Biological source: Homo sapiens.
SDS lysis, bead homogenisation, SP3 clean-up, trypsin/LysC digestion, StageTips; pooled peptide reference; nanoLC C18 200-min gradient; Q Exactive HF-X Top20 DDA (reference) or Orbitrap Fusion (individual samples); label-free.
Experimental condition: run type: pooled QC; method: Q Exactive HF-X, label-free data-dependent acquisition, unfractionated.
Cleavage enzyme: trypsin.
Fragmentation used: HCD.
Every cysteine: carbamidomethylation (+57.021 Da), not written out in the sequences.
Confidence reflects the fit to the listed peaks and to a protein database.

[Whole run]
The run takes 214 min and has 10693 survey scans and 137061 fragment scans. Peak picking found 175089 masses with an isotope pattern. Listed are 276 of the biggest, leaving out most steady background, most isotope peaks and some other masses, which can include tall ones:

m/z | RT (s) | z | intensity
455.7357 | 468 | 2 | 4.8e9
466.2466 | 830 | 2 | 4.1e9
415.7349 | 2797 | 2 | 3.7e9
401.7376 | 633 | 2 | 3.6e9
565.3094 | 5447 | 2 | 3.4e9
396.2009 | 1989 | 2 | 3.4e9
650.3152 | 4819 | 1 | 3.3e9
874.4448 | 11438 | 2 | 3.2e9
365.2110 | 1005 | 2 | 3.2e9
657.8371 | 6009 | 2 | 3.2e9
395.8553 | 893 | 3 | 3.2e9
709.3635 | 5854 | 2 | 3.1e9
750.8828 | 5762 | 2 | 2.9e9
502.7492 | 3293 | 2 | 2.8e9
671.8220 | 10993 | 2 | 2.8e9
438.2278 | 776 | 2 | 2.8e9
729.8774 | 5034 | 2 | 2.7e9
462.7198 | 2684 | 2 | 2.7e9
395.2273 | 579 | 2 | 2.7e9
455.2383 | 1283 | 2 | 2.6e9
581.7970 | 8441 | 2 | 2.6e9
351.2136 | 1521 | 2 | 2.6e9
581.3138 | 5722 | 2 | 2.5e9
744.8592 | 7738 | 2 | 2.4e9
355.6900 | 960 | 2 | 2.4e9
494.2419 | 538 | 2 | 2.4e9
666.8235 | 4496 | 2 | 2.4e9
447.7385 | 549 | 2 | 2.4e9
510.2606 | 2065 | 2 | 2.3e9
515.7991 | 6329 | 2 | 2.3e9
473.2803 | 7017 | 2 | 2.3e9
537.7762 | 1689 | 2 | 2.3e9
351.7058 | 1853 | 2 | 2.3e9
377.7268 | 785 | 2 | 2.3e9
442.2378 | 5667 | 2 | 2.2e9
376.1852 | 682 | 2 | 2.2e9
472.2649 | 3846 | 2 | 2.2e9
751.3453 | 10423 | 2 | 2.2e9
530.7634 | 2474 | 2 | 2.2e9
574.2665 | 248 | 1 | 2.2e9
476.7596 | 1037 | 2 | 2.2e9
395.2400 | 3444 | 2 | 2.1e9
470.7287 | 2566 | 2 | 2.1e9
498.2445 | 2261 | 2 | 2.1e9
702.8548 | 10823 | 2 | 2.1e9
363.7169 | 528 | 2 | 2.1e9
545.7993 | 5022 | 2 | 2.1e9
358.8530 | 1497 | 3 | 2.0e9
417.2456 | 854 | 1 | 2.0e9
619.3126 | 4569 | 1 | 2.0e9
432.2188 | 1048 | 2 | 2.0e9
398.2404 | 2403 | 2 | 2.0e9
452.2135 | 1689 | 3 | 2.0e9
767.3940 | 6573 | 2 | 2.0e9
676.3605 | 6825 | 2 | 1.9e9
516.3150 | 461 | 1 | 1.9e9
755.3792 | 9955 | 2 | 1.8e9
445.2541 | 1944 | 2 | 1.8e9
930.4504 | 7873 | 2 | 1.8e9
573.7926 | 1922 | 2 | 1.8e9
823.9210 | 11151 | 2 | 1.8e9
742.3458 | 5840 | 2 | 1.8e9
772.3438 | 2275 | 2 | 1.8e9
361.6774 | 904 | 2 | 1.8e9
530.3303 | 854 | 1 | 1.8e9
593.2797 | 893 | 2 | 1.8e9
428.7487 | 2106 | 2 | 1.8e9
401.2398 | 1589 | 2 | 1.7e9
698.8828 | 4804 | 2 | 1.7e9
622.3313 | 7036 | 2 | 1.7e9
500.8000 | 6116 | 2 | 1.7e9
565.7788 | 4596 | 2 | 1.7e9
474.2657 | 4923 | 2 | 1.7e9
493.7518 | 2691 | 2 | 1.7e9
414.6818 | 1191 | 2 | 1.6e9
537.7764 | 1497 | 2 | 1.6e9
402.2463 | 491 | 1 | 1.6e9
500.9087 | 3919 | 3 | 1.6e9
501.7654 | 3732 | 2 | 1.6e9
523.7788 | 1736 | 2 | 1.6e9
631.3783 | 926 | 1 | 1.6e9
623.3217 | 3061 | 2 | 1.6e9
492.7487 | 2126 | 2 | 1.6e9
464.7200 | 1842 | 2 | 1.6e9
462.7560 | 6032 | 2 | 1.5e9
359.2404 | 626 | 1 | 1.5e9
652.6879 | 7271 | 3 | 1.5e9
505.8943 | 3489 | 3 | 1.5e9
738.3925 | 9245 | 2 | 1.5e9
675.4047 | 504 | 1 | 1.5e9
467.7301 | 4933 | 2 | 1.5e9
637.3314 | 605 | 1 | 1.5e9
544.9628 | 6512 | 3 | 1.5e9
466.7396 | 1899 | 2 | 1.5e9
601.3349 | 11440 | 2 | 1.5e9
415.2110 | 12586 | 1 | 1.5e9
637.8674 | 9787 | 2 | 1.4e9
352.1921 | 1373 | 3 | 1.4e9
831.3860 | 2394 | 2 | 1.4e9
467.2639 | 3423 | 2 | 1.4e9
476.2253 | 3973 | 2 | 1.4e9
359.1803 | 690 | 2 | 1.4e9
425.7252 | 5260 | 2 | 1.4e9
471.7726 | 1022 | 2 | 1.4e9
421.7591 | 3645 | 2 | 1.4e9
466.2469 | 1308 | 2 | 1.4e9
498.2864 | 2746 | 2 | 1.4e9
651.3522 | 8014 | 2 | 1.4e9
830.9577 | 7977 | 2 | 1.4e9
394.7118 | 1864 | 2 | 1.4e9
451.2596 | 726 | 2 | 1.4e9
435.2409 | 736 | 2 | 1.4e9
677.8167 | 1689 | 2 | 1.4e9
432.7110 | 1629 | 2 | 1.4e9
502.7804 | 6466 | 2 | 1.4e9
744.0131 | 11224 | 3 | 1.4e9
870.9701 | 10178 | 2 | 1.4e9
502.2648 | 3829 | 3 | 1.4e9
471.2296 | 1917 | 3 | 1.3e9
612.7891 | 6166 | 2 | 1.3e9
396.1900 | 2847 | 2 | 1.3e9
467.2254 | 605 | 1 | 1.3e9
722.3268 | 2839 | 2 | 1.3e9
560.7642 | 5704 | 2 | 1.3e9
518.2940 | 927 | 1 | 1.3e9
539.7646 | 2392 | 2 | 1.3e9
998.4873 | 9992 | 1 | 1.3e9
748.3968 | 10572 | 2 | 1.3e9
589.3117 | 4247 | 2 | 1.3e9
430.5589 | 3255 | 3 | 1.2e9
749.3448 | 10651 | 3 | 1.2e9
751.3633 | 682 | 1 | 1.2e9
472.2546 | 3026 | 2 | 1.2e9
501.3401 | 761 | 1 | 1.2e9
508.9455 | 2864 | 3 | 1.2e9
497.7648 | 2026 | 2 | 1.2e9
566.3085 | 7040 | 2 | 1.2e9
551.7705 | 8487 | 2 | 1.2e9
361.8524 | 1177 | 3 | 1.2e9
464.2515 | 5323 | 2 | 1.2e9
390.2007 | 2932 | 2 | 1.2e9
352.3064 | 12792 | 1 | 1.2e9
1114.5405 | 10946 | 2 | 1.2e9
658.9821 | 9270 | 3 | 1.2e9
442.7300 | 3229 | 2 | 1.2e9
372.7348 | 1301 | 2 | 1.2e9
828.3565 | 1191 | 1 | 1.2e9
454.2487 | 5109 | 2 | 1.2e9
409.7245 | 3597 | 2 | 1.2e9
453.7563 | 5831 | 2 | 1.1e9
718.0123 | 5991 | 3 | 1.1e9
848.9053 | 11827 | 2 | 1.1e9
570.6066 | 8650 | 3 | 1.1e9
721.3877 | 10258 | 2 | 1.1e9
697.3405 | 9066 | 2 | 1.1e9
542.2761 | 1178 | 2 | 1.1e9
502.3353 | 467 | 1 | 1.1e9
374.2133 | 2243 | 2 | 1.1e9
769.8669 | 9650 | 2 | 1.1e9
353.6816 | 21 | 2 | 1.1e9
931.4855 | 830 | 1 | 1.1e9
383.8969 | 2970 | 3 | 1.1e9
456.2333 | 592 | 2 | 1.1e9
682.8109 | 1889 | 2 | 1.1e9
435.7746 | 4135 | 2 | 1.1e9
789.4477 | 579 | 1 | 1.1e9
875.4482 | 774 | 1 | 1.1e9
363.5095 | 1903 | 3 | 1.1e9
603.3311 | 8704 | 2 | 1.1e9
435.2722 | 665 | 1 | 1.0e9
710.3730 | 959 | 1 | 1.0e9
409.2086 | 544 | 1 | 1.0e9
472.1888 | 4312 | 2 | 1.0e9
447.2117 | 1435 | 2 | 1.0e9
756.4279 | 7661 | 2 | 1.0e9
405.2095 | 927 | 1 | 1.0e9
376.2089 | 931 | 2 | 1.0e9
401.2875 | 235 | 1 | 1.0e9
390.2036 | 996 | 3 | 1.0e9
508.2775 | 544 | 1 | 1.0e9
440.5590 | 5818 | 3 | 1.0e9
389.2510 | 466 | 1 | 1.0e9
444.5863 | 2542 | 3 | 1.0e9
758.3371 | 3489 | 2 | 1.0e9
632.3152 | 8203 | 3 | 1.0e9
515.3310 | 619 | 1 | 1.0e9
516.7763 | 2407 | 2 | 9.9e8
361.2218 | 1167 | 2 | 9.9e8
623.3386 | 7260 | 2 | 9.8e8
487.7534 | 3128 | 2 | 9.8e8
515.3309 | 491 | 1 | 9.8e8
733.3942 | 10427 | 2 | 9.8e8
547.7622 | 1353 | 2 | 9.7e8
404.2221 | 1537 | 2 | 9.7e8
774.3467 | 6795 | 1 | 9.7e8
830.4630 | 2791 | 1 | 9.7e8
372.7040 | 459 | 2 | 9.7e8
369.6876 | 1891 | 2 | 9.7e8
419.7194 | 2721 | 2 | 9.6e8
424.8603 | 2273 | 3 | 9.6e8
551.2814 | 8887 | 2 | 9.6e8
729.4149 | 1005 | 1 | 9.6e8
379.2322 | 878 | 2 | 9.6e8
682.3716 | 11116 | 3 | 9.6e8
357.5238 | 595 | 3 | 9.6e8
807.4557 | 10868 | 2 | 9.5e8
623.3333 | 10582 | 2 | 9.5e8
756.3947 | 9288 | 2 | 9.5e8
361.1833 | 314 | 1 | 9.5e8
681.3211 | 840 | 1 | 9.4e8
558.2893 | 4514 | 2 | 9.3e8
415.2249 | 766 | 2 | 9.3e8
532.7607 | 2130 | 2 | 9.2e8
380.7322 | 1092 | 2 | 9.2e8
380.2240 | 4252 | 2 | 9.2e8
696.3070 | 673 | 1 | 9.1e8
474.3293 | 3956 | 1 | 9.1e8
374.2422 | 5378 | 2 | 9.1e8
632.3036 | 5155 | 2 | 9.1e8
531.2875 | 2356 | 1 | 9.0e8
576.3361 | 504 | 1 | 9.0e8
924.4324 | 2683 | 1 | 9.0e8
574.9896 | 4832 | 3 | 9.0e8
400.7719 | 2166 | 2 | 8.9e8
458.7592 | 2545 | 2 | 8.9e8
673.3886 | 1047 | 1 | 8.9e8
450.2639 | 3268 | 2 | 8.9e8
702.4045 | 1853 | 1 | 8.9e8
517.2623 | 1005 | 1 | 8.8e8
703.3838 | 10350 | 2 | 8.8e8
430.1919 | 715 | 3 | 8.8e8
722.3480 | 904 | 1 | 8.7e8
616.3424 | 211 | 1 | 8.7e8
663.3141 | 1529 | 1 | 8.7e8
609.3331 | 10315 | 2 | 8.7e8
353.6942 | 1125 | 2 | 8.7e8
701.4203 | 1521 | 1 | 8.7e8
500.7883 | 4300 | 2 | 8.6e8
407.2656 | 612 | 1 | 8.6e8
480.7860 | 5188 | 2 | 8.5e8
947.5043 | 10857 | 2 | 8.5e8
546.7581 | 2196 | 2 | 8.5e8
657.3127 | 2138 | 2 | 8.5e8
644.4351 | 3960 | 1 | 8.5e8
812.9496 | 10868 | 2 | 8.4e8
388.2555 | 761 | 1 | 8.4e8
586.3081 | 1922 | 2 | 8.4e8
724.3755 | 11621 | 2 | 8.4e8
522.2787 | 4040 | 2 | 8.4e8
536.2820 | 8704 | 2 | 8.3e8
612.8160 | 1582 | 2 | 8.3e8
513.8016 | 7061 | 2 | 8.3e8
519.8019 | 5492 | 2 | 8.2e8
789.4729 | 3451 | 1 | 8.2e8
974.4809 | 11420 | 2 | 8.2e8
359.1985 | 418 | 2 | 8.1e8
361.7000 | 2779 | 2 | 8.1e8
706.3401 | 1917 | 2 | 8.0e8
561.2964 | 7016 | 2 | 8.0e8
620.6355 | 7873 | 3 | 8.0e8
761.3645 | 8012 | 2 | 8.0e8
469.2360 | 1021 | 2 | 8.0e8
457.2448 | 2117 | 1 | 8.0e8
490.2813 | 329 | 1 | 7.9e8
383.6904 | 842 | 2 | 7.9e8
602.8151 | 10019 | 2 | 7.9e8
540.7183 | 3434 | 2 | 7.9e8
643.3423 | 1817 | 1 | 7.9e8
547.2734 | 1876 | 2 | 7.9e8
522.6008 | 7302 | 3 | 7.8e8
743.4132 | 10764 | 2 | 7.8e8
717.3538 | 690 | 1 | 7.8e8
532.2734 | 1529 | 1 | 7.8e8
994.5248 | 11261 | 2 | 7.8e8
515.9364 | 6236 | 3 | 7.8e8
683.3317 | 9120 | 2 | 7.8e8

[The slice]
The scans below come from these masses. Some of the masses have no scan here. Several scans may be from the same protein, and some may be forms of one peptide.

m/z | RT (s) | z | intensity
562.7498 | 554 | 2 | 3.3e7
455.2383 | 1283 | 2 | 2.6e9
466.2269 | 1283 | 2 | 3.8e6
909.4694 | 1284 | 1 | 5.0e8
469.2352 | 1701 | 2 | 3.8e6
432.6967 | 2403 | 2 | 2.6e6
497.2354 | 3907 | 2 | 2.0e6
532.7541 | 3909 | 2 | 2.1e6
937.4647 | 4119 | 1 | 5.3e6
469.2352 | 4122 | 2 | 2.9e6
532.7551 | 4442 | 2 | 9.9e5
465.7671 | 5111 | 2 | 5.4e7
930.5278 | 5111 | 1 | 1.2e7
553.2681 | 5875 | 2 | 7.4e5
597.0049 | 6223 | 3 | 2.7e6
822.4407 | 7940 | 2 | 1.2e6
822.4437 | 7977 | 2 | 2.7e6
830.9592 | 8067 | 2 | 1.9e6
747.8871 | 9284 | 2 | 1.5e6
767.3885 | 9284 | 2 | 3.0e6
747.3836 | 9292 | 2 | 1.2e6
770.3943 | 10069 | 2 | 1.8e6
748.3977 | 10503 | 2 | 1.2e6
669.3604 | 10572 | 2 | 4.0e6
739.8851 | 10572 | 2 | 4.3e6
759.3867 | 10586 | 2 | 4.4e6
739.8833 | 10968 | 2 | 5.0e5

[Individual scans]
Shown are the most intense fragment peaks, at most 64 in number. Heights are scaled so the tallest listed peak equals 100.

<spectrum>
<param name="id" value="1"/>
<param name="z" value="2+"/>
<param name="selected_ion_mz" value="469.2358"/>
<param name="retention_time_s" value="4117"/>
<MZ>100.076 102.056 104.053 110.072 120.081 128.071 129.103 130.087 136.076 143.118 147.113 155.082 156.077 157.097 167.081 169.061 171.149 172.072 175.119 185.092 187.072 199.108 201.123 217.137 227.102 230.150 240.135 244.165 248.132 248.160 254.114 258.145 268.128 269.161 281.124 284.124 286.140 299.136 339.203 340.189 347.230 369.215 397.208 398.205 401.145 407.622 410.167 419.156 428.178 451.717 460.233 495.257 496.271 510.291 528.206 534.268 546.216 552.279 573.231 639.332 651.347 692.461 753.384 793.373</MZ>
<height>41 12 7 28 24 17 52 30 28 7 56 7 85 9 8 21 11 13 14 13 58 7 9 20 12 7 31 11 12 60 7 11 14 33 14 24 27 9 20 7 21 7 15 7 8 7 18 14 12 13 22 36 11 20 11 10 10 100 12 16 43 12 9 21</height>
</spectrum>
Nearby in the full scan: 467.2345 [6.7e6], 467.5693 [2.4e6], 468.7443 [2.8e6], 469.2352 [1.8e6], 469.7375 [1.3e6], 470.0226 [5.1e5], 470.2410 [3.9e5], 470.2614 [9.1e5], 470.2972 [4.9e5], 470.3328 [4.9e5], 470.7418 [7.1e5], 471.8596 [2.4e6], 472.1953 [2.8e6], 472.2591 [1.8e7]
Marked peaks: 100.076: a1+, 102.056: imm E, 128.071: b1+, 129.103: y1-H2O+, 130.087: y1-NH3+, 136.076: imm Y, 147.113: y1+, 157.097: a2+, 167.081: b2-H2O+, 185.092: b2+, 230.150: y2-H2O+, 248.160: y2+, 281.124: b3-H2O+, 299.136: b3+, 347.230: y3+, 410.167: b4-H2O+, 428.178: b4+, 460.233: parent-H2O++, 510.291: y4+, 573.231: b5-H2O+, 639.332: y5+, 753.384: y6+, 793.373: y7-NH3+
Proposed sequence: [+27.9949]-VGNEYVTK
P(correct): 0.85

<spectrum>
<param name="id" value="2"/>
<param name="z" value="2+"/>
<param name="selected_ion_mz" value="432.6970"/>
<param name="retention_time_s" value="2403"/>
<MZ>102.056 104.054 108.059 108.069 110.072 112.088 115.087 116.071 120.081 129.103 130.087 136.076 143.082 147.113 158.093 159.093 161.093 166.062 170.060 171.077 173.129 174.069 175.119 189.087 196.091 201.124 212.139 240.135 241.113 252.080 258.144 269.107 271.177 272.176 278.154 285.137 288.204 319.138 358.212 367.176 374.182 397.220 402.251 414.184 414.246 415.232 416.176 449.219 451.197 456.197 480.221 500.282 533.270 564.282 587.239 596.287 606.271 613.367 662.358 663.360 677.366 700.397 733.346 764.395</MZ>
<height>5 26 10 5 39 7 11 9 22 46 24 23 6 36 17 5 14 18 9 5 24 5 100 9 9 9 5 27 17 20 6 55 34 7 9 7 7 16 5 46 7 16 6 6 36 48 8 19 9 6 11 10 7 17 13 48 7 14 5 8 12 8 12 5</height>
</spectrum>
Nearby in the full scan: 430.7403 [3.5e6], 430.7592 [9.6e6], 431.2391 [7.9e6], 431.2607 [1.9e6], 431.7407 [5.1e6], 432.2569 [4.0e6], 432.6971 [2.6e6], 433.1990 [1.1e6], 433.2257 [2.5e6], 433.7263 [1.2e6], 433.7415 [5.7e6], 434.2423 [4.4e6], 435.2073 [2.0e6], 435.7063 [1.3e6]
Marked peaks: 104.054: imm M, 110.072: imm H, 120.081: imm F, 129.103: y1-H2O+, 130.087: y1-NH3+, 147.113: y1+, 241.113: a2+, 269.107: b2+, 278.154: y2+, 319.138: FGN internal, 367.176: y6++, 416.176: b3+, 449.219: y4+, 456.197: HFGN internal, 587.239: b5+, 596.287: y5+, 733.346: y6+
Proposed sequence: MHFGNMK
P(correct): 0.98

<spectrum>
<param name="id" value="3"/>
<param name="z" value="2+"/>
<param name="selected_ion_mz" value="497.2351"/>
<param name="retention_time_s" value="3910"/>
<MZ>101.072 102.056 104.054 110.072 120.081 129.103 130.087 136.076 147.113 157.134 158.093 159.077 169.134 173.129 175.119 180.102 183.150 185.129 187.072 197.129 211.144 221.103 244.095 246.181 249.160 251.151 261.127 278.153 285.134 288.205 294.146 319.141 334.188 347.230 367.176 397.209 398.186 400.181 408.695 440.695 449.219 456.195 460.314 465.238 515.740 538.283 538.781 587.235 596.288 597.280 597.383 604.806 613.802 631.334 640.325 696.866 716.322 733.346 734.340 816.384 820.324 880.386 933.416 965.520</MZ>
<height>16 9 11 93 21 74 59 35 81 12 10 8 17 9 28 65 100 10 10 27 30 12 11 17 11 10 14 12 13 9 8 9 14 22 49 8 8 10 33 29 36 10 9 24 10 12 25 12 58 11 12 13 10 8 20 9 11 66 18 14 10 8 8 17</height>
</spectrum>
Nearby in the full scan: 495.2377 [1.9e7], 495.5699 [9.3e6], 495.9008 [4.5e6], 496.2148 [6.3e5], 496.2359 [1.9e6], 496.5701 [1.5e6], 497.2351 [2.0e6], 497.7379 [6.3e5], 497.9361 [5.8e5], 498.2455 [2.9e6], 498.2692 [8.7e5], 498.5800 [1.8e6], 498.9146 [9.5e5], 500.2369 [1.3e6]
Compared with scan 2, the neutral mass is about 129.08 Da heavier. Shared peaks include scan 2's y1+, y2+, y4+, y5+, y6+ and y6++. Moved by the same mass: that scan's b2+ to 398.186 (b3+ here), b5+ to 716.322 (b6+ here).
Marked peaks: 104.054: imm M, 110.072: imm H, 120.081: imm F, 129.103: y1-H2O+, 130.087: y1-NH3+, 147.113: y1+, 197.129: b2-CH4SO+, 261.127: b2+, 278.153: y2+, 319.141: FGN internal, 334.188: b3-CH4SO+, 367.176: y6++, 398.186: b3+, 408.695: y7-CH4SO++, 440.695: y7++, 449.219: y4+, 465.238: parent-CH4SO++, 538.283: b5-CH4SO+, 596.288: y5+, 716.322: b6+, 733.346: y6+, 816.384: y7-CH4SO+, 880.386: y7+
Proposed sequence: IM[+15.9949]HFGNMK
P(correct): 0.99

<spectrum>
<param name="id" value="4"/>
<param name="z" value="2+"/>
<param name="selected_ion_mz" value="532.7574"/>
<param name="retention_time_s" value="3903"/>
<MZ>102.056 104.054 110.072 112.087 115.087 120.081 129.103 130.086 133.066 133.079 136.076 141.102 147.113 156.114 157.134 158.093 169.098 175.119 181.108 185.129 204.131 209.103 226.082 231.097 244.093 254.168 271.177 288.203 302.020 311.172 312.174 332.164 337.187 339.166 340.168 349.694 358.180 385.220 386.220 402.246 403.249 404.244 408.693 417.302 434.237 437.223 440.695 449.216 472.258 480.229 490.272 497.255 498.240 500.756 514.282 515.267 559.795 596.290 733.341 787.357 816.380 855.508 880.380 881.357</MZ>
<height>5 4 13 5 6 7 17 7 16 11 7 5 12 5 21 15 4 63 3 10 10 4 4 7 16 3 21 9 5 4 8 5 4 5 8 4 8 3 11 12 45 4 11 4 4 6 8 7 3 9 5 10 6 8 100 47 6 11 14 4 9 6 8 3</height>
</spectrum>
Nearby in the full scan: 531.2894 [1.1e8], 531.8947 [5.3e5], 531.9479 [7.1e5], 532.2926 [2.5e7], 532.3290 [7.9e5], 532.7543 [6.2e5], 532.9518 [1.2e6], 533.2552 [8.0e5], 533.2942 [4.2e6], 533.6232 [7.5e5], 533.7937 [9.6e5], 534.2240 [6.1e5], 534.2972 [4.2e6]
Compared with scan 3, this peptide measures about 71.04 Da heavier. The two peak together, so the shorter may have broken off the longer in the ion source. Shared peaks include that scan's y1+, y4+, y5+, y6+, y7+ and y7++. Moved by the same mass: scan 3's b2+ to 332.164 (b3+ here), b6+ to 787.357 (b7+ here).
Marked peaks: 104.054: imm M, 110.072: imm H, 120.081: imm F, 129.103: y1-H2O+, 130.086: y1-NH3+, 147.113: y1+, 157.134: a2+, 185.129: b2+, 332.164: b3+, 408.693: y7-CH4SO++, 440.695: y7++, 449.216: y4+, 500.756: parent-CH4SO++, 596.290: y5+, 733.341: y6+, 787.357: b7+, 816.380: y7-CH4SO+, 880.380: y7+
Proposed sequence: AIM[+15.9949]HFGNMK
P(correct): 0.85

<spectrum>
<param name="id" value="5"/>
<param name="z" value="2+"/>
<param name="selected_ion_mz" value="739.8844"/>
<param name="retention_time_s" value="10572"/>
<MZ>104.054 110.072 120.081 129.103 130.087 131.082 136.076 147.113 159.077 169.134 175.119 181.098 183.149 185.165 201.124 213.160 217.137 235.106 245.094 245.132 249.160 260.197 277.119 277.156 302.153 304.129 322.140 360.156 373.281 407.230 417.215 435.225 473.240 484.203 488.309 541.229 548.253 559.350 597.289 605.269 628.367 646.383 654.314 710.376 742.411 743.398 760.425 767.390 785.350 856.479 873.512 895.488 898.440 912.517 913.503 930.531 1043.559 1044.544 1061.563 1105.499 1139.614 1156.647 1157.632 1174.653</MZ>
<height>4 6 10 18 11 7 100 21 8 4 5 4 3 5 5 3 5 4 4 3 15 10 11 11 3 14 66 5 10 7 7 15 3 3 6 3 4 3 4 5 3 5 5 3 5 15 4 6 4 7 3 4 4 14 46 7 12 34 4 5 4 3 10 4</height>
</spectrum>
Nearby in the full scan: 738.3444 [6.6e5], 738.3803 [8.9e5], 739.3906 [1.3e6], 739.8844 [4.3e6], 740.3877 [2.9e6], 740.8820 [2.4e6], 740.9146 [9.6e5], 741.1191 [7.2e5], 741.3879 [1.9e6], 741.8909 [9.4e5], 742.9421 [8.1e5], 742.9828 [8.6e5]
Marked peaks: -
Proposed sequence: unassigned

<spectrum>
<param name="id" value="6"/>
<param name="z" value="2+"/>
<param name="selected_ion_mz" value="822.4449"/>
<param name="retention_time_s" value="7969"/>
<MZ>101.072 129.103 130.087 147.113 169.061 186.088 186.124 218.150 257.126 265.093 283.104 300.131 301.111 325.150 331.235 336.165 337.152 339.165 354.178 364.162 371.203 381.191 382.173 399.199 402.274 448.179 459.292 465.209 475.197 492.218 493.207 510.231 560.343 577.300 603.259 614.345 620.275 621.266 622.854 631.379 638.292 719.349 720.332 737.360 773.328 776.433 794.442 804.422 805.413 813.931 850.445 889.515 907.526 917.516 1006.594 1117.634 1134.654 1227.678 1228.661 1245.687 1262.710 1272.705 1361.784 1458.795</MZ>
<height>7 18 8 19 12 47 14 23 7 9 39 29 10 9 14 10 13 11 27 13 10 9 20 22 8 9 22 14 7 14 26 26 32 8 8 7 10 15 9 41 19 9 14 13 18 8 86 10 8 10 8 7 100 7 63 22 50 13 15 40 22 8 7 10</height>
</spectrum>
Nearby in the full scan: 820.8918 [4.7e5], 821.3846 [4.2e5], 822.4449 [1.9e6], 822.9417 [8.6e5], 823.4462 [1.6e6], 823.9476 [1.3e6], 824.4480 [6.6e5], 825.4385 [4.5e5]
Marked peaks: 101.072: imm Q, 129.103: y1-H2O+, 130.087: y1-NH3+, 147.113: y1+, 169.061: b2-NH3+, 186.088: b2+, 218.150: y2+, 283.104: b3-NH3+, 300.131: b3+, 325.150: NVQ[-17.0265] internal, 331.235: y3+, 339.165: VQ[-17.0265]Q internal, 371.203: a4+, 381.191: b4-H2O+, 382.173: b4-NH3+, 399.199: b4+, 402.274: y4+, 459.292: y5+, 492.218: b5-H2O+, 493.207: b5-NH3+, 510.231: b5+, 560.343: y6+, 614.345: y7-NH3+, 620.275: b6-H2O+, 621.266: b6-NH3+, 631.379: y7+, 638.292: b6+, 719.349: b7-H2O+, 720.332: b7-NH3+, 737.360: b7+, 776.433: y8-H2O+, 794.442: y8+, 813.931: parent-NH3++, 850.445: b8+, 889.515: y9-H2O+, 907.526: y9+, 1006.594: y10+, 1117.634: y11-NH3+, 1134.654: y11+, 1227.678: y12-H2O+, 1228.661: y12-NH3+, 1245.687: y12+, 1458.795: y14+
Proposed sequence: GQNVQ[-17.0265]QVIYATGALAK
P(correct): 0.65
Runners-up: GQN[-17.0265]VQQVIYATGALAK - 0.10
Localization is not certain.

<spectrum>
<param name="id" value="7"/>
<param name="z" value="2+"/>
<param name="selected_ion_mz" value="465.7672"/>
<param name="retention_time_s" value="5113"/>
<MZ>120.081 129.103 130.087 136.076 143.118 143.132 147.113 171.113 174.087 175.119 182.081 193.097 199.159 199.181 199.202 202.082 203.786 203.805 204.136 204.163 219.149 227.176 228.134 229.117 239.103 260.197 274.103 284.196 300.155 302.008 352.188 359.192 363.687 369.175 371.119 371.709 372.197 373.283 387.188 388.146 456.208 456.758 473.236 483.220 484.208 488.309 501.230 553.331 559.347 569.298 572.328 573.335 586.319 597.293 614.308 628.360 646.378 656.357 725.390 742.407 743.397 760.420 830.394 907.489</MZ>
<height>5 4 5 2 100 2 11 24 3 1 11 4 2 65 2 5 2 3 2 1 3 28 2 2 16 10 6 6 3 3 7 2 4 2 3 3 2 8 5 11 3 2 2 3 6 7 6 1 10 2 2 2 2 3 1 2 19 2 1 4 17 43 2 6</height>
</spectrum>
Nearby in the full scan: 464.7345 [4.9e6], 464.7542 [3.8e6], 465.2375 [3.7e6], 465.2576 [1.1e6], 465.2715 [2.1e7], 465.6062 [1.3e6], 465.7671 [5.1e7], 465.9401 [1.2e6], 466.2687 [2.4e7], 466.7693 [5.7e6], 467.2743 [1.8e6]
Marked peaks: 129.103: y1-H2O+, 130.087: y1-NH3+, 143.118: a2+, 147.113: y1+, 171.113: b2+, 174.087: NS-CO internal, 199.181: LL-CO internal, 202.082: NS internal, 227.176: LL internal, 228.134: LN internal, 229.117: DL internal, 260.197: y2+, 274.103: SAD internal, 300.155: ADL internal, 371.709: y7-H2O++, 372.197: y7-NH3++, 373.283: y3+, 387.188: SADL internal, 388.146: NSAD internal, 456.758: parent-H2O++, 488.309: y4+, 559.347: y5+, 646.378: y6+, 742.407: y7-H2O+, 743.397: y7-NH3+, 760.420: y7+
Proposed sequence: GLNSADLLK
P(correct): 0.99

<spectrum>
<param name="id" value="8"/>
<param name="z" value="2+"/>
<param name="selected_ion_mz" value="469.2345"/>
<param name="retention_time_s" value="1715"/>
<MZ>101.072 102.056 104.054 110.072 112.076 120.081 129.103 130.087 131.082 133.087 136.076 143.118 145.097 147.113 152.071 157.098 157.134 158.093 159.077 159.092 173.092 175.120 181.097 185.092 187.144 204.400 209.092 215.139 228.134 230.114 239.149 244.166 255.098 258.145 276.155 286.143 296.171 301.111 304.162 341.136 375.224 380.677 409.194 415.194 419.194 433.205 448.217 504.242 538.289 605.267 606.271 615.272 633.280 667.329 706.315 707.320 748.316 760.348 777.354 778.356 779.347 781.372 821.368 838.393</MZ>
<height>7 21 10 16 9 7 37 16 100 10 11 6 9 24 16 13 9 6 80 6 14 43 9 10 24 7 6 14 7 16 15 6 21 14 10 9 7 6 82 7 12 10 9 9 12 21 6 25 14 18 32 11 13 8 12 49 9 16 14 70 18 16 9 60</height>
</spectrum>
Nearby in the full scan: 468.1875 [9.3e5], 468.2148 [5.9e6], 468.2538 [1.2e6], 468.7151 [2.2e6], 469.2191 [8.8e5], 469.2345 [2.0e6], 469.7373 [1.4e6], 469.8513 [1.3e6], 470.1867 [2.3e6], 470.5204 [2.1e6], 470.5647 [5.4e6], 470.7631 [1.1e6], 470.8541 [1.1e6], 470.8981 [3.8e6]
Marked peaks: 102.056: imm E, 129.103: a2+, 130.087: y1-NH3+, 136.076: imm Y, 147.113: y1+, 157.098: b2+, 258.145: y2-H2O+, 276.155: y2+, 301.111: GNE internal, 375.224: y3+, 538.289: y4+, 667.329: y5+, 781.372: y6+, 821.368: y7-NH3+, 838.393: y7+
Proposed sequence: VGNEYVT[+27.9949]K
P(correct): 0.90

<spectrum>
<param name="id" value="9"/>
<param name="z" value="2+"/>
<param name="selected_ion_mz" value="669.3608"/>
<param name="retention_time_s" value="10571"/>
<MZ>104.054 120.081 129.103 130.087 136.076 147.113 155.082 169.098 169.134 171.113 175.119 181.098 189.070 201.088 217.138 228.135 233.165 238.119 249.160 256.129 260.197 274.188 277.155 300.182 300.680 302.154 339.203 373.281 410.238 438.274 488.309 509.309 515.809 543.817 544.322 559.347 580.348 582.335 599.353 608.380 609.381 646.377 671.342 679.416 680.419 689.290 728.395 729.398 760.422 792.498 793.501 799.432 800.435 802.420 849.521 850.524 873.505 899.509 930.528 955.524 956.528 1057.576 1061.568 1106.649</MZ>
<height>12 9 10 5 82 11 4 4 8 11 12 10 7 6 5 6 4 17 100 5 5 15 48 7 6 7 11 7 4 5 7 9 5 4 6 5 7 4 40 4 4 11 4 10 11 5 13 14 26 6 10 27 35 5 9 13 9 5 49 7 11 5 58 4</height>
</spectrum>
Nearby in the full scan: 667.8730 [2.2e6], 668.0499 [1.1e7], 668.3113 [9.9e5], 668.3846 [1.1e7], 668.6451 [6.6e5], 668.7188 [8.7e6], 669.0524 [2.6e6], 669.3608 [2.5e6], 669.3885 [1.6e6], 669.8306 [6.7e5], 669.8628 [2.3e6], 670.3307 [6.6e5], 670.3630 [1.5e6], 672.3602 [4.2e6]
Relative to scan 7, the neutral mass is about 407.19 Da heavier. Shared peaks include scan 7's y1+, y2+, y3+, y4+, y5+, y6+ and y7+.
Marked peaks: 104.054: imm M, 129.103: y1-H2O+, 130.087: y1-NH3+, 136.076: imm Y, 147.113: y1+, 171.113: GL internal, 189.070: MG internal, 228.135: LN internal, 249.160: a2+, 260.197: y2+, 277.155: b2+, 302.154: LMG internal, 373.281: y3+, 488.309: y4+, 559.347: y5+, 646.377: y6+, 760.422: y7+, 873.505: y8+, 930.528: y9+, 1061.568: y10+
Proposed sequence: YLMGLNSADLLK
P(correct): 0.99

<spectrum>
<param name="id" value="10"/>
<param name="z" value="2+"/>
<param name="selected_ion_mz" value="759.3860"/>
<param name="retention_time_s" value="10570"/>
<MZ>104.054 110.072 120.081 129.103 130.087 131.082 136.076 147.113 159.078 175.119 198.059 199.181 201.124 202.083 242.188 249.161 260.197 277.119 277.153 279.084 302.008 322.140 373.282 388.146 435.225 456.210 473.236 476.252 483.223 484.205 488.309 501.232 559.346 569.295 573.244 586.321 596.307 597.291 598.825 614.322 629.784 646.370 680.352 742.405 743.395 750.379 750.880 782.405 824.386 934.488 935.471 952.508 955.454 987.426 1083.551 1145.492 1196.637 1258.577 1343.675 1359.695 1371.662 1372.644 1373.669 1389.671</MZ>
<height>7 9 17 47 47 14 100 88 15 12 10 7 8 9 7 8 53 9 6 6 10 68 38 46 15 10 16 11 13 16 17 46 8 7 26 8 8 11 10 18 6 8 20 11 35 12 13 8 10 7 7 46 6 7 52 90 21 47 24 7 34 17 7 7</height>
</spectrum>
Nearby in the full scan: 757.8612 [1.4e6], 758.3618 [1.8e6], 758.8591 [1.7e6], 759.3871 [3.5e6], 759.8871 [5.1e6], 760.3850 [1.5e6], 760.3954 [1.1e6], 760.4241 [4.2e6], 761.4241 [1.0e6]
Marked peaks: -
Proposed sequence: not identified

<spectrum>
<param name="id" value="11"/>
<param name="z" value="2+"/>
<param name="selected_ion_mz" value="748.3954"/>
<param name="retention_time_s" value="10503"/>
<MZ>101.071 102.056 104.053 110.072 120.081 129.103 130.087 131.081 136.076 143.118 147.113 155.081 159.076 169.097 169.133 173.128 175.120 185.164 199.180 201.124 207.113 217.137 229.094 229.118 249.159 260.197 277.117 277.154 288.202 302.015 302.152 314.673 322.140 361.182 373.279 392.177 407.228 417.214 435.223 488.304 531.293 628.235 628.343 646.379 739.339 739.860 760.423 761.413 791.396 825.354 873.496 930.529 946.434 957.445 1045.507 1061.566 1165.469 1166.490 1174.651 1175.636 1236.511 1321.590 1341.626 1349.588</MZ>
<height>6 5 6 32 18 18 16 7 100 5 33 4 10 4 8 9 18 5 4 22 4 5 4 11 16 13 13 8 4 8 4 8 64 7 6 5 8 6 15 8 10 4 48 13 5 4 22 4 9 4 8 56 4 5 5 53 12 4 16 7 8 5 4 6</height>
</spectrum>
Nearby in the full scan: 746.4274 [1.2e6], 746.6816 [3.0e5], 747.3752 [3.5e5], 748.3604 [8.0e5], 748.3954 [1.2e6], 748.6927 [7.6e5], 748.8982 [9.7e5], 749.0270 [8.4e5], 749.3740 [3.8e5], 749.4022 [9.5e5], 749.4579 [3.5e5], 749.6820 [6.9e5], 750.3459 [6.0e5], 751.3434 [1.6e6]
Compared with scan 9, the neutral mass is about 158.07 Da heavier. Shared peaks include that scan's y2+, y3+, y4+, y6+, y7+, y8+, y9+ and y10+. Moved by the same mass: that scan's b2+ to 435.223 (b4+ here).
Marked peaks: 104.053: imm M, 129.103: y1-H2O+, 130.087: y1-NH3+, 131.081: a2+, 136.076: imm Y, 147.113: y1+, 159.076: b2+, 201.124: DL-CO internal, 229.118: DL internal, 249.159: YL-CO internal, 260.197: y2+, 277.154: YL internal, 302.152: LMG internal, 322.140: b3+, 373.279: y3+, 407.228: a4+, 417.214: b4-H2O+, 435.223: b4+, 488.304: y4+, 531.293: y10++, 646.379: y6+, 760.423: y7+, 873.496: y8+, 930.529: y9+, 1061.566: y10+, 1174.651: y11+
Proposed sequence: SAYLMGLNSADLLK
P(correct): 0.99

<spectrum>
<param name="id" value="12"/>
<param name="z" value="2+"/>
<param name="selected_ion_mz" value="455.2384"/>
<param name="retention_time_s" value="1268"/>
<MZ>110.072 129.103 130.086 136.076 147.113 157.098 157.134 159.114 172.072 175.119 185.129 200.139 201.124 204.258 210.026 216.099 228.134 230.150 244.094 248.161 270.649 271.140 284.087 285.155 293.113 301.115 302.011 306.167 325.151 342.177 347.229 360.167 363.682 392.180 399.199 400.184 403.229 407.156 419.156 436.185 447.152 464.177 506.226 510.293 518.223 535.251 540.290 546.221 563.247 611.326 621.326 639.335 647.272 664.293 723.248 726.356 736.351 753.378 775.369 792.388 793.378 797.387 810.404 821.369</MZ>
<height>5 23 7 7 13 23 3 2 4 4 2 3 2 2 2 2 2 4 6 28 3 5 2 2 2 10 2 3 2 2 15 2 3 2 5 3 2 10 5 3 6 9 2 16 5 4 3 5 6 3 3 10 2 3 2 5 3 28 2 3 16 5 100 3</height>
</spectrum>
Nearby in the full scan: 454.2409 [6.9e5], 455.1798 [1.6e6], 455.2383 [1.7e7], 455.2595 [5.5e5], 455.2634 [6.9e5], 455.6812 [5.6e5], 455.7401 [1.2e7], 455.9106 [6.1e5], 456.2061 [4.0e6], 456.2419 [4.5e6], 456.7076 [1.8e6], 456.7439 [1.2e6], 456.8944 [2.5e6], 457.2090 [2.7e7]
Against scan 8, the neutral mass is about 27.99 Da lighter. Shared peaks include scan 8's b2+ and y1+. Moved by the same mass: scan 8's y2+ to 248.161, y3+ to 347.229, y4+ to 510.293, y5+ to 639.335, y6+ to 753.378.
Marked peaks: 129.103: a2+, 130.086: y1-NH3+, 136.076: imm Y, 147.113: y1+, 157.098: b2+, 172.072: GN internal, 201.124: VT internal, 216.099: NE-CO internal, 230.150: y2-H2O+, 244.094: NE internal, 248.161: y2+, 271.140: b3+, 293.113: EY internal, 301.115: GNE internal, 347.229: y3+, 392.180: EYV internal, 400.184: b4+, 407.156: NEY internal, 464.177: GNEY internal, 506.226: NEYV internal, 510.293: y4+, 535.251: a5+, 546.221: b5-NH3+, 563.247: b5+, 621.326: y5-H2O+, 639.335: y5+, 736.351: y6-NH3+, 753.378: y6+, 792.388: y7-H2O+, 793.378: y7-NH3+, 810.404: y7+
Proposed sequence: VGNEYVTK
P(correct): 0.99

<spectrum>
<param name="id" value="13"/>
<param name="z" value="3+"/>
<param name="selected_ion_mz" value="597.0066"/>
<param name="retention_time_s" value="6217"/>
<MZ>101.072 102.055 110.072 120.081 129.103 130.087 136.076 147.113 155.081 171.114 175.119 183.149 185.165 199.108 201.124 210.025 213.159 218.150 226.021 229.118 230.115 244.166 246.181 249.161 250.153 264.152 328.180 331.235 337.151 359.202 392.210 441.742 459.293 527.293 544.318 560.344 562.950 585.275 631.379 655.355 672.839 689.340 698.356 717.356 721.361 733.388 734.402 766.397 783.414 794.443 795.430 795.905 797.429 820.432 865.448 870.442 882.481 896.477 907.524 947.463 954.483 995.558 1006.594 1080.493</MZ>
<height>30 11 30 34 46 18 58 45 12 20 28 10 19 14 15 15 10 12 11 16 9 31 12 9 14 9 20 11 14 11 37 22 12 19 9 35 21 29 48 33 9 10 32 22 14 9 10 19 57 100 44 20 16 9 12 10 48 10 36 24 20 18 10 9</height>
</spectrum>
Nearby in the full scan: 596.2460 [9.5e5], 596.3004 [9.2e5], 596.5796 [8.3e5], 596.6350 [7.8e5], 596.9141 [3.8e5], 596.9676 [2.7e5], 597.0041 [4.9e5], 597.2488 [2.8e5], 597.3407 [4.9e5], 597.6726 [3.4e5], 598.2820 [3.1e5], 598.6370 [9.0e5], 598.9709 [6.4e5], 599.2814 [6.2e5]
Marked peaks: 101.072: imm Q, 129.103: y1-H2O+, 130.087: y1-NH3+, 136.076: imm Y, 147.113: y1+, 185.165: VI-CO internal, 201.124: y2-NH3+, 213.159: VI internal, 218.150: y2+, 230.115: ATG internal, 264.152: b5++, 328.180: b6++, 331.235: y3+, 392.210: b7++, 441.742: b8++, 459.293: y5+, 527.293: b5+, 560.344: y6+, 631.379: y7+, 655.355: b6+, 783.414: b7+, 794.443: y8+, 865.448: b8-NH3+, 882.481: b8+, 907.524: y9+, 995.558: b9+, 1006.594: y10+
Proposed sequence: KGQNVQQVIYATGALAK
P(correct): 0.99

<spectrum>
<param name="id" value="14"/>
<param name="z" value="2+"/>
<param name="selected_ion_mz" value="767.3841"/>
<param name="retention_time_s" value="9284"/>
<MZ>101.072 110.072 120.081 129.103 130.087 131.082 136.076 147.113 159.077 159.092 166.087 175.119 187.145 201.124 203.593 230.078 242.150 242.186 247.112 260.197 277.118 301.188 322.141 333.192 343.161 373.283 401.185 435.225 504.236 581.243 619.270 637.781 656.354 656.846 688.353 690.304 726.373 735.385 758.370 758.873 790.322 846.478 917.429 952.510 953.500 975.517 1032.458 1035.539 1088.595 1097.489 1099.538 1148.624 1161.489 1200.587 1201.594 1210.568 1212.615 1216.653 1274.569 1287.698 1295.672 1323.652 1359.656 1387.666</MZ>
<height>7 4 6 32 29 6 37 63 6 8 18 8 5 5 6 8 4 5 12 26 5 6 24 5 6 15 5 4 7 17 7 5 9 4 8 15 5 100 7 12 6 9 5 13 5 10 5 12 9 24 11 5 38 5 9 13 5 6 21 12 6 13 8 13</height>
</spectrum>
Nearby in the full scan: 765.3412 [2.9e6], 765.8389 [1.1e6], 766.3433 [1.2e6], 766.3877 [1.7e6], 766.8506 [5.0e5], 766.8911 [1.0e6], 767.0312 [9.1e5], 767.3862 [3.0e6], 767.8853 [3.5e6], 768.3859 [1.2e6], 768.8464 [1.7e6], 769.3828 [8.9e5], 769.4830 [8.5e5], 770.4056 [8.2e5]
Against scan 11, this peptide measures about 37.98 Da heavier. Shared peaks include that scan's b2+, b3+, b4+, y1+, y2+ and y3+. Shifted by that mass: that scan's y10+ to 1099.538.
Marked peaks: 129.103: y1-H2O+, 130.087: y1-NH3+, 131.082: a2+, 136.076: imm Y, 147.113: y1+, 159.077: b2+, 242.186: y2-H2O+, 260.197: y2+, 322.141: b3+, 373.283: y3+, 435.225: b4+, 656.354: y12-CH4SO++, 688.353: y12++, 735.385: parent-CH4SO++, 758.873: parent-NH3++, 952.510: y9+, 1097.489: b11-CH4SO+, 1099.538: y10+, 1148.624: y11-CH4SO+, 1161.489: b11+, 1210.568: b12-CH4SO+, 1274.569: b12+, 1323.652: b13-CH4SO+, 1359.656: a13+, 1387.666: b13+
Proposed sequence: SAYLM[+15.9949]GLNSADLLK + a sodium ion in place of a proton (+21.982 Da) (site open)
P(correct): 0.90

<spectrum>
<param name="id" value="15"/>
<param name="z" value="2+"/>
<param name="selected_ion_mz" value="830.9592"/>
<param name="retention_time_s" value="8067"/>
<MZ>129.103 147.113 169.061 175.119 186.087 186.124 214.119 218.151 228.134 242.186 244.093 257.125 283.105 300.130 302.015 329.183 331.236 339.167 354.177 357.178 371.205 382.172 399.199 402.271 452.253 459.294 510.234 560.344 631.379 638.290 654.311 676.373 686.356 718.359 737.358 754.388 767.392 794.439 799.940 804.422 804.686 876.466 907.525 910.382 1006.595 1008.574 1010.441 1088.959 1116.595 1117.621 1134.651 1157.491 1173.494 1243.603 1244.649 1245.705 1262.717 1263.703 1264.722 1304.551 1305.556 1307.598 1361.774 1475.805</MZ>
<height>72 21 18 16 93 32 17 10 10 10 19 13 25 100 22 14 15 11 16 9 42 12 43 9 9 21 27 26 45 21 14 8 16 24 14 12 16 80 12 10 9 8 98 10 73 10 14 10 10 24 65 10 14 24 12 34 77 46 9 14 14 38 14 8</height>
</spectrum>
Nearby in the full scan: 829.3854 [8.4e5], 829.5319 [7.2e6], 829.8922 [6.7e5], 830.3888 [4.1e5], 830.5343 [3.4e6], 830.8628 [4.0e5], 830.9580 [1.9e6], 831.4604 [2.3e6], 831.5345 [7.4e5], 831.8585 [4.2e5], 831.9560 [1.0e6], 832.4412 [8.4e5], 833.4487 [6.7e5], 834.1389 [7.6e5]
Relative to scan 13, this peptide measures about 128.09 Da lighter. Recurring here: that scan's y2+, y3+, y5+, y6+, y7+, y8+, y9+ and y10+. Shifted by that mass: scan 13's b5+ to 399.199 (b4+ here), b8+ to 754.388 (b7+ here).
Marked peaks: 129.103: y1-H2O+, 147.113: y1+, 169.061: b2-NH3+, 186.087: b2+, 186.124: NV-CO internal, 214.119: NV internal, 218.151: y2+, 228.134: VQ internal, 257.125: QQ internal, 283.105: b3-NH3+, 300.130: b3+, 331.236: y3+, 371.205: a4+, 382.172: b4-NH3+, 399.199: b4+, 402.271: y4+, 459.294: y5+, 510.234: b5-NH3+, 560.344: y6+, 631.379: y7+, 638.290: b6-NH3+, 737.358: b7-NH3+, 754.388: b7+, 794.439: y8+, 907.525: y9+, 1006.595: y10+, 1117.621: y11-NH3+, 1134.651: y11+, 1245.705: y12-NH3+, 1262.717: y12+, 1361.774: y13+, 1475.805: y14+
Proposed sequence: GQNVQQVIYATGALAK
P(correct): 0.99

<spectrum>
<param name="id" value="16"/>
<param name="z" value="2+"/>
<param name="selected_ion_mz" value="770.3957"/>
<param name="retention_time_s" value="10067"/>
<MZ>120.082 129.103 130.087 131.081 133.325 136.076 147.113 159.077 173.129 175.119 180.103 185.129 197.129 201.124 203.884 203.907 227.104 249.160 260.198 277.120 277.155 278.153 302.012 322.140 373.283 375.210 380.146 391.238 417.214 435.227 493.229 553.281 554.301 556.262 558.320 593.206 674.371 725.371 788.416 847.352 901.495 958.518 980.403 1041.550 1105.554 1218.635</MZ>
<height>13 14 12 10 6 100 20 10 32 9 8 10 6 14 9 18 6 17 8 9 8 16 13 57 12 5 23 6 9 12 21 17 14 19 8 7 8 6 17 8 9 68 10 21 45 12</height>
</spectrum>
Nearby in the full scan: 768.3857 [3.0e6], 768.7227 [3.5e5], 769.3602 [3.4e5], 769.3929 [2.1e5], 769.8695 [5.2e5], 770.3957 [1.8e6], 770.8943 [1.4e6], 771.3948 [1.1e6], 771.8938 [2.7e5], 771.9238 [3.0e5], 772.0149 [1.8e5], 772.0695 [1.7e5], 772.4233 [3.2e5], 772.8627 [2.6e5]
Compared with scan 14, the neutral mass is about 6.02 Da heavier. Shared peaks include scan 14's b2+, b3+, b4+, y1+, y2+ and y3+. Moved by the same mass: that scan's y9+ to 958.518, y10+ to 1105.554.
Marked peaks: 129.103: y1-H2O+, 130.087: y1-NH3+, 131.081: a2+, 136.076: imm Y, 147.113: y1+, 159.077: b2+, 249.160: YL-CO internal, 260.198: y2+, 277.155: YL internal, 322.140: b3+, 373.283: y3+, 417.214: b4-H2O+, 435.227: b4+, 553.281: y10++, 674.371: y6+, 788.416: y7+, 901.495: y8+, 958.518: y9+, 1105.554: y10+, 1218.635: y11+
Proposed sequence: SAYLM[+15.9949]GLNS[+27.9949]ADLLK
P(correct): 0.85

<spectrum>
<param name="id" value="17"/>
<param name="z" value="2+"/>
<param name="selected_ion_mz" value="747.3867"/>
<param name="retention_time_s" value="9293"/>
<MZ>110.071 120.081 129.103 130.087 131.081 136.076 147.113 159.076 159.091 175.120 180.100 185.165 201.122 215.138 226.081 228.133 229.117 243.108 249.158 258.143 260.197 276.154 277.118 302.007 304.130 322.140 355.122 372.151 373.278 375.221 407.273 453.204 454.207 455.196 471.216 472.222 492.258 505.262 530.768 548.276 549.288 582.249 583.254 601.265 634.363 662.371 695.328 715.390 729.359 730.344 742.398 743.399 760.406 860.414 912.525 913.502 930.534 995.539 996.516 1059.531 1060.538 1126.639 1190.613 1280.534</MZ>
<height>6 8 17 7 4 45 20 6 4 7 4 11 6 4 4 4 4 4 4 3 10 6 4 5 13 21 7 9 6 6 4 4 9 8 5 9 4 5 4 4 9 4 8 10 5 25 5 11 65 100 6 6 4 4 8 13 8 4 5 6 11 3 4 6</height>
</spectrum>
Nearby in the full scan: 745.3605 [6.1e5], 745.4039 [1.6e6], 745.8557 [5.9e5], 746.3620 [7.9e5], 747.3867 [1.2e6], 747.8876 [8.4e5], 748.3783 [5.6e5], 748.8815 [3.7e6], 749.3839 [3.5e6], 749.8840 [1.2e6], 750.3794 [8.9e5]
Marked peaks: -
Proposed sequence: unknown

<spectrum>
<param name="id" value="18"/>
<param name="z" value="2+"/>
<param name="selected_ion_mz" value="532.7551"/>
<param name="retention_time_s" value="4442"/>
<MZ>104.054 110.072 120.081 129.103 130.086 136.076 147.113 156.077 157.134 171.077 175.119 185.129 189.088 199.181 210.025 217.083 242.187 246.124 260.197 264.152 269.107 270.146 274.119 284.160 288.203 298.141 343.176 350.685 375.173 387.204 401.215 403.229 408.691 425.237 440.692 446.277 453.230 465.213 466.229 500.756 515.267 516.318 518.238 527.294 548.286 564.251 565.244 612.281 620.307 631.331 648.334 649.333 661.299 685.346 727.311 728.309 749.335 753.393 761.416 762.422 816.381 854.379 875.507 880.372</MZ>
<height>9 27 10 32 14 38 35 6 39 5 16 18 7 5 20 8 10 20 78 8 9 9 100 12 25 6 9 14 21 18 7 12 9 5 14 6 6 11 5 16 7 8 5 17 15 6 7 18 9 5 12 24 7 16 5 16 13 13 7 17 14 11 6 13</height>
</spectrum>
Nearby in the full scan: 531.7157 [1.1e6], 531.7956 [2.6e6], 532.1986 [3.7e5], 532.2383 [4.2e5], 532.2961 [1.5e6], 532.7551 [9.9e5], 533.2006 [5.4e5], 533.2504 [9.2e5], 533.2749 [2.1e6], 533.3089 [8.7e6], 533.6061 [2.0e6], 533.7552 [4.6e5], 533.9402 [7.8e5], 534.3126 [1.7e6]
Same precursor as scan 4, but 9 min later. A modification may sit on another residue here, which would move the fragments between the two sites. Shared peaks include that scan's b2+, y1+ and y7++.
Marked peaks: 104.054: imm M, 110.072: imm H, 120.081: imm F, 129.103: y1-H2O+, 130.086: y1-NH3+, 147.113: y1+, 157.134: a2+, 185.129: b2+, 343.176: y6-CH4SO++, 375.173: y6++, 401.215: y4-CH4SO+, 408.691: y7-CH4SO++, 425.237: a4+, 440.692: y7++, 453.230: b4+, 465.213: y4+, 500.756: parent-CH4SO++, 548.286: y5-CH4SO+, 612.281: y5+, 685.346: y6-CH4SO+, 749.335: y6+, 816.381: y7-CH4SO+
Proposed sequence: AIMHFGNM[+15.9949]K
P(correct): 0.99

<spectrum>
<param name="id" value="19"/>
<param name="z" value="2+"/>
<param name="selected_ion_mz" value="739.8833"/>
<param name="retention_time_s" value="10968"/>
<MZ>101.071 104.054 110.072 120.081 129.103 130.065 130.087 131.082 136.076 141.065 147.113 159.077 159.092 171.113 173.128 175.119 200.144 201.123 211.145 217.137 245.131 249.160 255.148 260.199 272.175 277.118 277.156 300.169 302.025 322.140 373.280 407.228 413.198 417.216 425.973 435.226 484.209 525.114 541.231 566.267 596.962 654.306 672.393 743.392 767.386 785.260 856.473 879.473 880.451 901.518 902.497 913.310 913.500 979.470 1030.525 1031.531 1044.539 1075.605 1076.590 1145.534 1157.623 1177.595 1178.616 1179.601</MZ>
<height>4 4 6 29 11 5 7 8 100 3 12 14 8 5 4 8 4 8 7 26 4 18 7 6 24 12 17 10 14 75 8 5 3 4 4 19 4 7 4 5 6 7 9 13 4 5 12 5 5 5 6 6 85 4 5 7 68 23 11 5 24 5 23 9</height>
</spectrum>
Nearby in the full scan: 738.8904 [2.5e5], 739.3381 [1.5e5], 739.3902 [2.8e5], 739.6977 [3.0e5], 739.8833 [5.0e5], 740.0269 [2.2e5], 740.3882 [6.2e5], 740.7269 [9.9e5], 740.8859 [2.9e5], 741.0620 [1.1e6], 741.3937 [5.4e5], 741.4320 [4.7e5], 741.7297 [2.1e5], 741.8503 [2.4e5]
Against scan 11, the neutral mass is about 17.02 Da lighter. Recurring here: that scan's b2+, b3+, b4+, y1+, y2+ and y3+. Moved by the same mass: scan 11's y7+ to 743.392, y8+ to 856.473, y9+ to 913.500, y10+ to 1044.539, y11+ to 1157.623.
Marked peaks: 104.054: imm M, 129.103: y1-H2O+, 130.087: y1-NH3+, 131.082: a2+, 136.076: imm Y, 141.065: b2-H2O+, 147.113: y1+, 159.077: b2+, 171.113: GL internal, 217.137: LM-CO internal, 245.131: LM internal, 249.160: YL-CO internal, 260.199: y2+, 277.156: YL internal, 322.140: b3+, 373.280: y3+, 407.228: a4+, 417.216: b4-H2O+, 435.226: b4+, 566.267: b5+, 743.392: y7+, 856.473: y8+, 913.500: y9+, 1044.539: y10+, 1157.623: y11+
Proposed sequence: SAYLMGLN[-17.0265]SADLLK
P(correct): 0.70

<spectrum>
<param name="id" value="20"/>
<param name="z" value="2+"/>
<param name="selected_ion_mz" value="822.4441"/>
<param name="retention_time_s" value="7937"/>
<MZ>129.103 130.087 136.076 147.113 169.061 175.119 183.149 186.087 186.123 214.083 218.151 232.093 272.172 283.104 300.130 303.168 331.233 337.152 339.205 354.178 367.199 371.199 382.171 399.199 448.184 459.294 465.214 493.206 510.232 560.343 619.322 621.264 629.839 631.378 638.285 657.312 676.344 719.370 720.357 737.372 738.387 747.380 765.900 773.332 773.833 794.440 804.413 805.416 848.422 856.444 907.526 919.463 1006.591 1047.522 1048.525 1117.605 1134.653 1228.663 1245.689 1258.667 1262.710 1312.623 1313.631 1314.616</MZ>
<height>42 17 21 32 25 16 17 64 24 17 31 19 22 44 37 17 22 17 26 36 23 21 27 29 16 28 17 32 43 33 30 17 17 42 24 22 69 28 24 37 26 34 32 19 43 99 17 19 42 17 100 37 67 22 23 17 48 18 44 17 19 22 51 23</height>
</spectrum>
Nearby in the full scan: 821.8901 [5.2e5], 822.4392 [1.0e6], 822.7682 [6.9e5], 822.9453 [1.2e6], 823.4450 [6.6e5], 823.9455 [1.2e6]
Against scan 15, the neutral mass is about 17.03 Da lighter. Shared peaks include scan 15's y3+, y5+, y6+, y7+, y8+, y9+, y10+ and y11+. Shifted by that mass: scan 15's y12+ to 1245.689.
Marked peaks: 129.103: y1-H2O+, 130.087: y1-NH3+, 136.076: imm Y, 147.113: y1+, 169.061: b2-NH3+, 186.087: b2+, 218.151: y2+, 283.104: b3-NH3+, 300.130: b3+, 331.233: y3+, 382.171: b4-NH3+, 399.199: b4+, 459.294: y5+, 493.206: b5-NH3+, 510.232: b5+, 560.343: y6+, 621.264: b6-NH3+, 631.378: y7+, 638.285: b6+, 794.440: y8+, 907.526: y9+, 1006.591: y10+, 1134.653: y11+, 1228.663: y12-NH3+, 1245.689: y12+, 1313.631: b13+
Proposed sequence: GQNVQ[-17.0265]QVIYATGALAK
P(correct): 0.75

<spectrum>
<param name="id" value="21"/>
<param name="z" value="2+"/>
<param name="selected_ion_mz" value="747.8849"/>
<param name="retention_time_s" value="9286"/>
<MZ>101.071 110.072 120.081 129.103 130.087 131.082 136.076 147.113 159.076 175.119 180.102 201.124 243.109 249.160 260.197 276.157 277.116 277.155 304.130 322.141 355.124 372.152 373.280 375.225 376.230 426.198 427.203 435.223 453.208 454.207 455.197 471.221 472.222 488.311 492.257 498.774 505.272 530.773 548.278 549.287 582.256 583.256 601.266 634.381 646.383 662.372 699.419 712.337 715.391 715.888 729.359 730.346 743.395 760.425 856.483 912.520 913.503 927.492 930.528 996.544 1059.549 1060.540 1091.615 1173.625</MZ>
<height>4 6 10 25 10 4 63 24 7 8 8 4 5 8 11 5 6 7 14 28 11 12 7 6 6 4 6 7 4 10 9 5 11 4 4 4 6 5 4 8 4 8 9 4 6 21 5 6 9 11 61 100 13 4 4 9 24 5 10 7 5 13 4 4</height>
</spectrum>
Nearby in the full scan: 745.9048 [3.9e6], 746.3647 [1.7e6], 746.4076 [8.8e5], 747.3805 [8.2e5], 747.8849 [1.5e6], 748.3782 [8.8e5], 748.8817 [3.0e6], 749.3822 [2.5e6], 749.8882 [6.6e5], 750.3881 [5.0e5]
Marked peaks: 129.103: y1-H2O+, 130.087: y1-NH3+, 131.082: a2+, 136.076: imm Y, 147.113: y1+, 159.076: b2+, 260.197: y2+, 304.130: b3-H2O+, 322.141: b3+, 373.280: y3+, 435.223: b4+, 488.311: y4+, 498.774: y10-CH4SO++, 530.773: y10++, 582.256: b5+, 646.383: y6+, 743.395: y7+, 856.483: y8+, 913.503: y9+, 996.544: y10-CH4SO+, 1060.540: y10+, 1173.625: y11+
Proposed sequence: SAYLM[+15.9949]GLN[-17.0265]SADLLK
P(correct): 0.40

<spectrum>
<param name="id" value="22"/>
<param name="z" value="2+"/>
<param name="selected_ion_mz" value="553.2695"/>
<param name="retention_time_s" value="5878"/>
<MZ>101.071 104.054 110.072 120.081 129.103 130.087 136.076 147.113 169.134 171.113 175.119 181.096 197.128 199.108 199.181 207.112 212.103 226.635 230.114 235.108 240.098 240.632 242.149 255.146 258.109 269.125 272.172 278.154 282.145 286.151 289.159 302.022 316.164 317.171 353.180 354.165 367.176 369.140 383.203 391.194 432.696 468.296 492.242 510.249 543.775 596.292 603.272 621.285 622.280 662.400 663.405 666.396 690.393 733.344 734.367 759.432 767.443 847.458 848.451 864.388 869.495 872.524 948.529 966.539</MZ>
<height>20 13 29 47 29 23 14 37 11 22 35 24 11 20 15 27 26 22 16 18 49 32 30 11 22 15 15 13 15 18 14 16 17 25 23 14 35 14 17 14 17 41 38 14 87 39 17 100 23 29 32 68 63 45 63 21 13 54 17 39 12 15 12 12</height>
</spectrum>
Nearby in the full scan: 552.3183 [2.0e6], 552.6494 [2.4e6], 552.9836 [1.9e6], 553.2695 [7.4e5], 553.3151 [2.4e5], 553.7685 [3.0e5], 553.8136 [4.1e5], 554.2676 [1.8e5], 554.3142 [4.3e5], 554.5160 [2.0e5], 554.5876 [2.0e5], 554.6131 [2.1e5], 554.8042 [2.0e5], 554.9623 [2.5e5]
Compared with scan 2, the neutral mass is about 241.14 Da heavier. The peaks in common include that scan's y1+, y2+, y5+, y6+ and y6++. Moved by the same mass: that scan's b2+ to 510.249 (b5+ here).
Marked peaks: 101.071: a2+, 104.054: imm M, 110.072: imm H, 120.081: imm F, 129.103: y1-H2O+, 130.087: y1-NH3+, 147.113: y1+, 242.149: b3+, 278.154: y2+, 367.176: y6++, 432.696: y7++, 492.242: b5-H2O+, 510.249: b5+, 596.292: y5+, 733.344: y6+, 864.388: y7+
Proposed sequence: GAIMHFGNMK
P(correct): 0.99

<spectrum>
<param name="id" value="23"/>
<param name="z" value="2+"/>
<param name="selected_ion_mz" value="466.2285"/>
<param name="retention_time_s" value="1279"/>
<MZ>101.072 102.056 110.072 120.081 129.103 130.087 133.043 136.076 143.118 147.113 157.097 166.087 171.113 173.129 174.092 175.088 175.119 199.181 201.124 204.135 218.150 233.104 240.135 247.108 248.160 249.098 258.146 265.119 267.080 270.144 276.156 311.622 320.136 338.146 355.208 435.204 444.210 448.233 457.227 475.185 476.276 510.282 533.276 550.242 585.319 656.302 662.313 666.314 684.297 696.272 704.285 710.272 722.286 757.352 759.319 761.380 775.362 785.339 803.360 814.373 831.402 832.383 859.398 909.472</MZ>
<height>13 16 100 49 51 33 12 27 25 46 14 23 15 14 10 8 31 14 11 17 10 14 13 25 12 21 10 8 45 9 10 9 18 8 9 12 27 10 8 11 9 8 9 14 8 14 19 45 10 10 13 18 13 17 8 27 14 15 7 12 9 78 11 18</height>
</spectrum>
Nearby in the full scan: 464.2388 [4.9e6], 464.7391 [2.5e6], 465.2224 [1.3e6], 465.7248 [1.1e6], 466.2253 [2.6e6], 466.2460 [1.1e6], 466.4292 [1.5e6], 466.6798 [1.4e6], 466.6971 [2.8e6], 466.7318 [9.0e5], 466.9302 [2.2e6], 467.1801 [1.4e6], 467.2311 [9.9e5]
Relative to scan 12, the neutral mass is about 21.98 Da heavier. Recurring here: scan 12's b2+, y1+ and y2+. Moved by the same mass: scan 12's y6+ to 775.362, y7+ to 832.383.
Marked peaks: 129.103: a2+, 130.087: y1-NH3+, 136.076: imm Y, 147.113: y1+, 157.097: b2+, 248.160: y2+, 457.227: parent-H2O++, 656.302: a6+, 684.297: b6+, 757.352: y6-H2O+, 775.362: y6+, 785.339: b7+, 814.373: y7-H2O+, 832.383: y7+
Proposed sequence: VGNEYVTK + a sodium ion in place of a proton (+21.982 Da) (site open)
P(correct): 0.90

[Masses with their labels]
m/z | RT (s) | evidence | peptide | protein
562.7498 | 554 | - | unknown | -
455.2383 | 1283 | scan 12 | VGNEYVTK | MYH7 (or a close relative)
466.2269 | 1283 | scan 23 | VGNEYVTK, carrying a sodium ion in place of a proton (+21.982 Da) at an undetermined site | MYH7 (or a close relative)
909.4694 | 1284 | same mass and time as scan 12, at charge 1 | VGNEYVTK | MYH7 (or a close relative)
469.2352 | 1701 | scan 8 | VGNEYVT[+27.9949]K | MYH7 (or a close relative)
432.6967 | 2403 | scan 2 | MHFGNMK | MYH7 (or a close relative)
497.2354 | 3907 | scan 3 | IM[+15.9949]HFGNMK | MYH7 (or a close relative)
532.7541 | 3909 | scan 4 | AIM[+15.9949]HFGNMK | MYH7 (or a close relative)
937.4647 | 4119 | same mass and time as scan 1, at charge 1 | [+27.9949]-VGNEYVTK | MYH7 (or a close relative)
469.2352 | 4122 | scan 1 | [+27.9949]-VGNEYVTK | MYH7 (or a close relative)
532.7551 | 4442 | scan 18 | AIMHFGNM[+15.9949]K | MYH7 (or a close relative)
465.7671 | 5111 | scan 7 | GLNSADLLK | MYH7 (or a close relative)
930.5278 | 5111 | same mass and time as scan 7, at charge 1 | GLNSADLLK | MYH7 (or a close relative)
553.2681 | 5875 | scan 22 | GAIMHFGNMK | MYH7 (or a close relative)
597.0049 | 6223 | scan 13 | KGQNVQQVIYATGALAK | MYH7
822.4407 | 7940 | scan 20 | GQNVQ[-17.0265]QVIYATGALAK (uncertain) | MYH7, if the peptide is right
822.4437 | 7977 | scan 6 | GQNVQ[-17.0265]QVIYATGALAK (uncertain) | MYH7, if the peptide is right
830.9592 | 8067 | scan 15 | GQNVQQVIYATGALAK | MYH7
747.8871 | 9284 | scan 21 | SAYLM[+15.9949]GLN[-17.0265]SADLLK (only a guess) | MYH7 (or a close relative), if the peptide is right
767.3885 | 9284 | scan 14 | SAYLM[+15.9949]GLNSADLLK and a sodium ion in place of a proton (+21.982 Da), position not fixed by the fragments | MYH7 (or a close relative)
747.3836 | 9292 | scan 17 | unknown | -
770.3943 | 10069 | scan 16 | SAYLM[+15.9949]GLNS[+27.9949]ADLLK | MYH7 (or a close relative)
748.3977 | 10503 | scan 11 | SAYLMGLNSADLLK | MYH7 (or a close relative)
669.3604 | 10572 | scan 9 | YLMGLNSADLLK | MYH7 (or a close relative)
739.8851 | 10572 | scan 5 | unknown | -
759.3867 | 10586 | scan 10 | unknown | -
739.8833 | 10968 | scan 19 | SAYLMGLN[-17.0265]SADLLK (uncertain) | MYH7 (or a close relative), if the peptide is right

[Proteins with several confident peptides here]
- Scans 1, 2, 3, 4, 7, 8, 9, 11, 12, 13, 14, 15, 16, 18, 22 and 23: 10 peptides of Myosin-7 (MYH7, P12883). These scans cover residues 354-363, 384-397 and 406-429 of its 1935 residues. 8 of the peptides could also come from a close relative. Scans 6, 19, 20 and 21 may belong here too.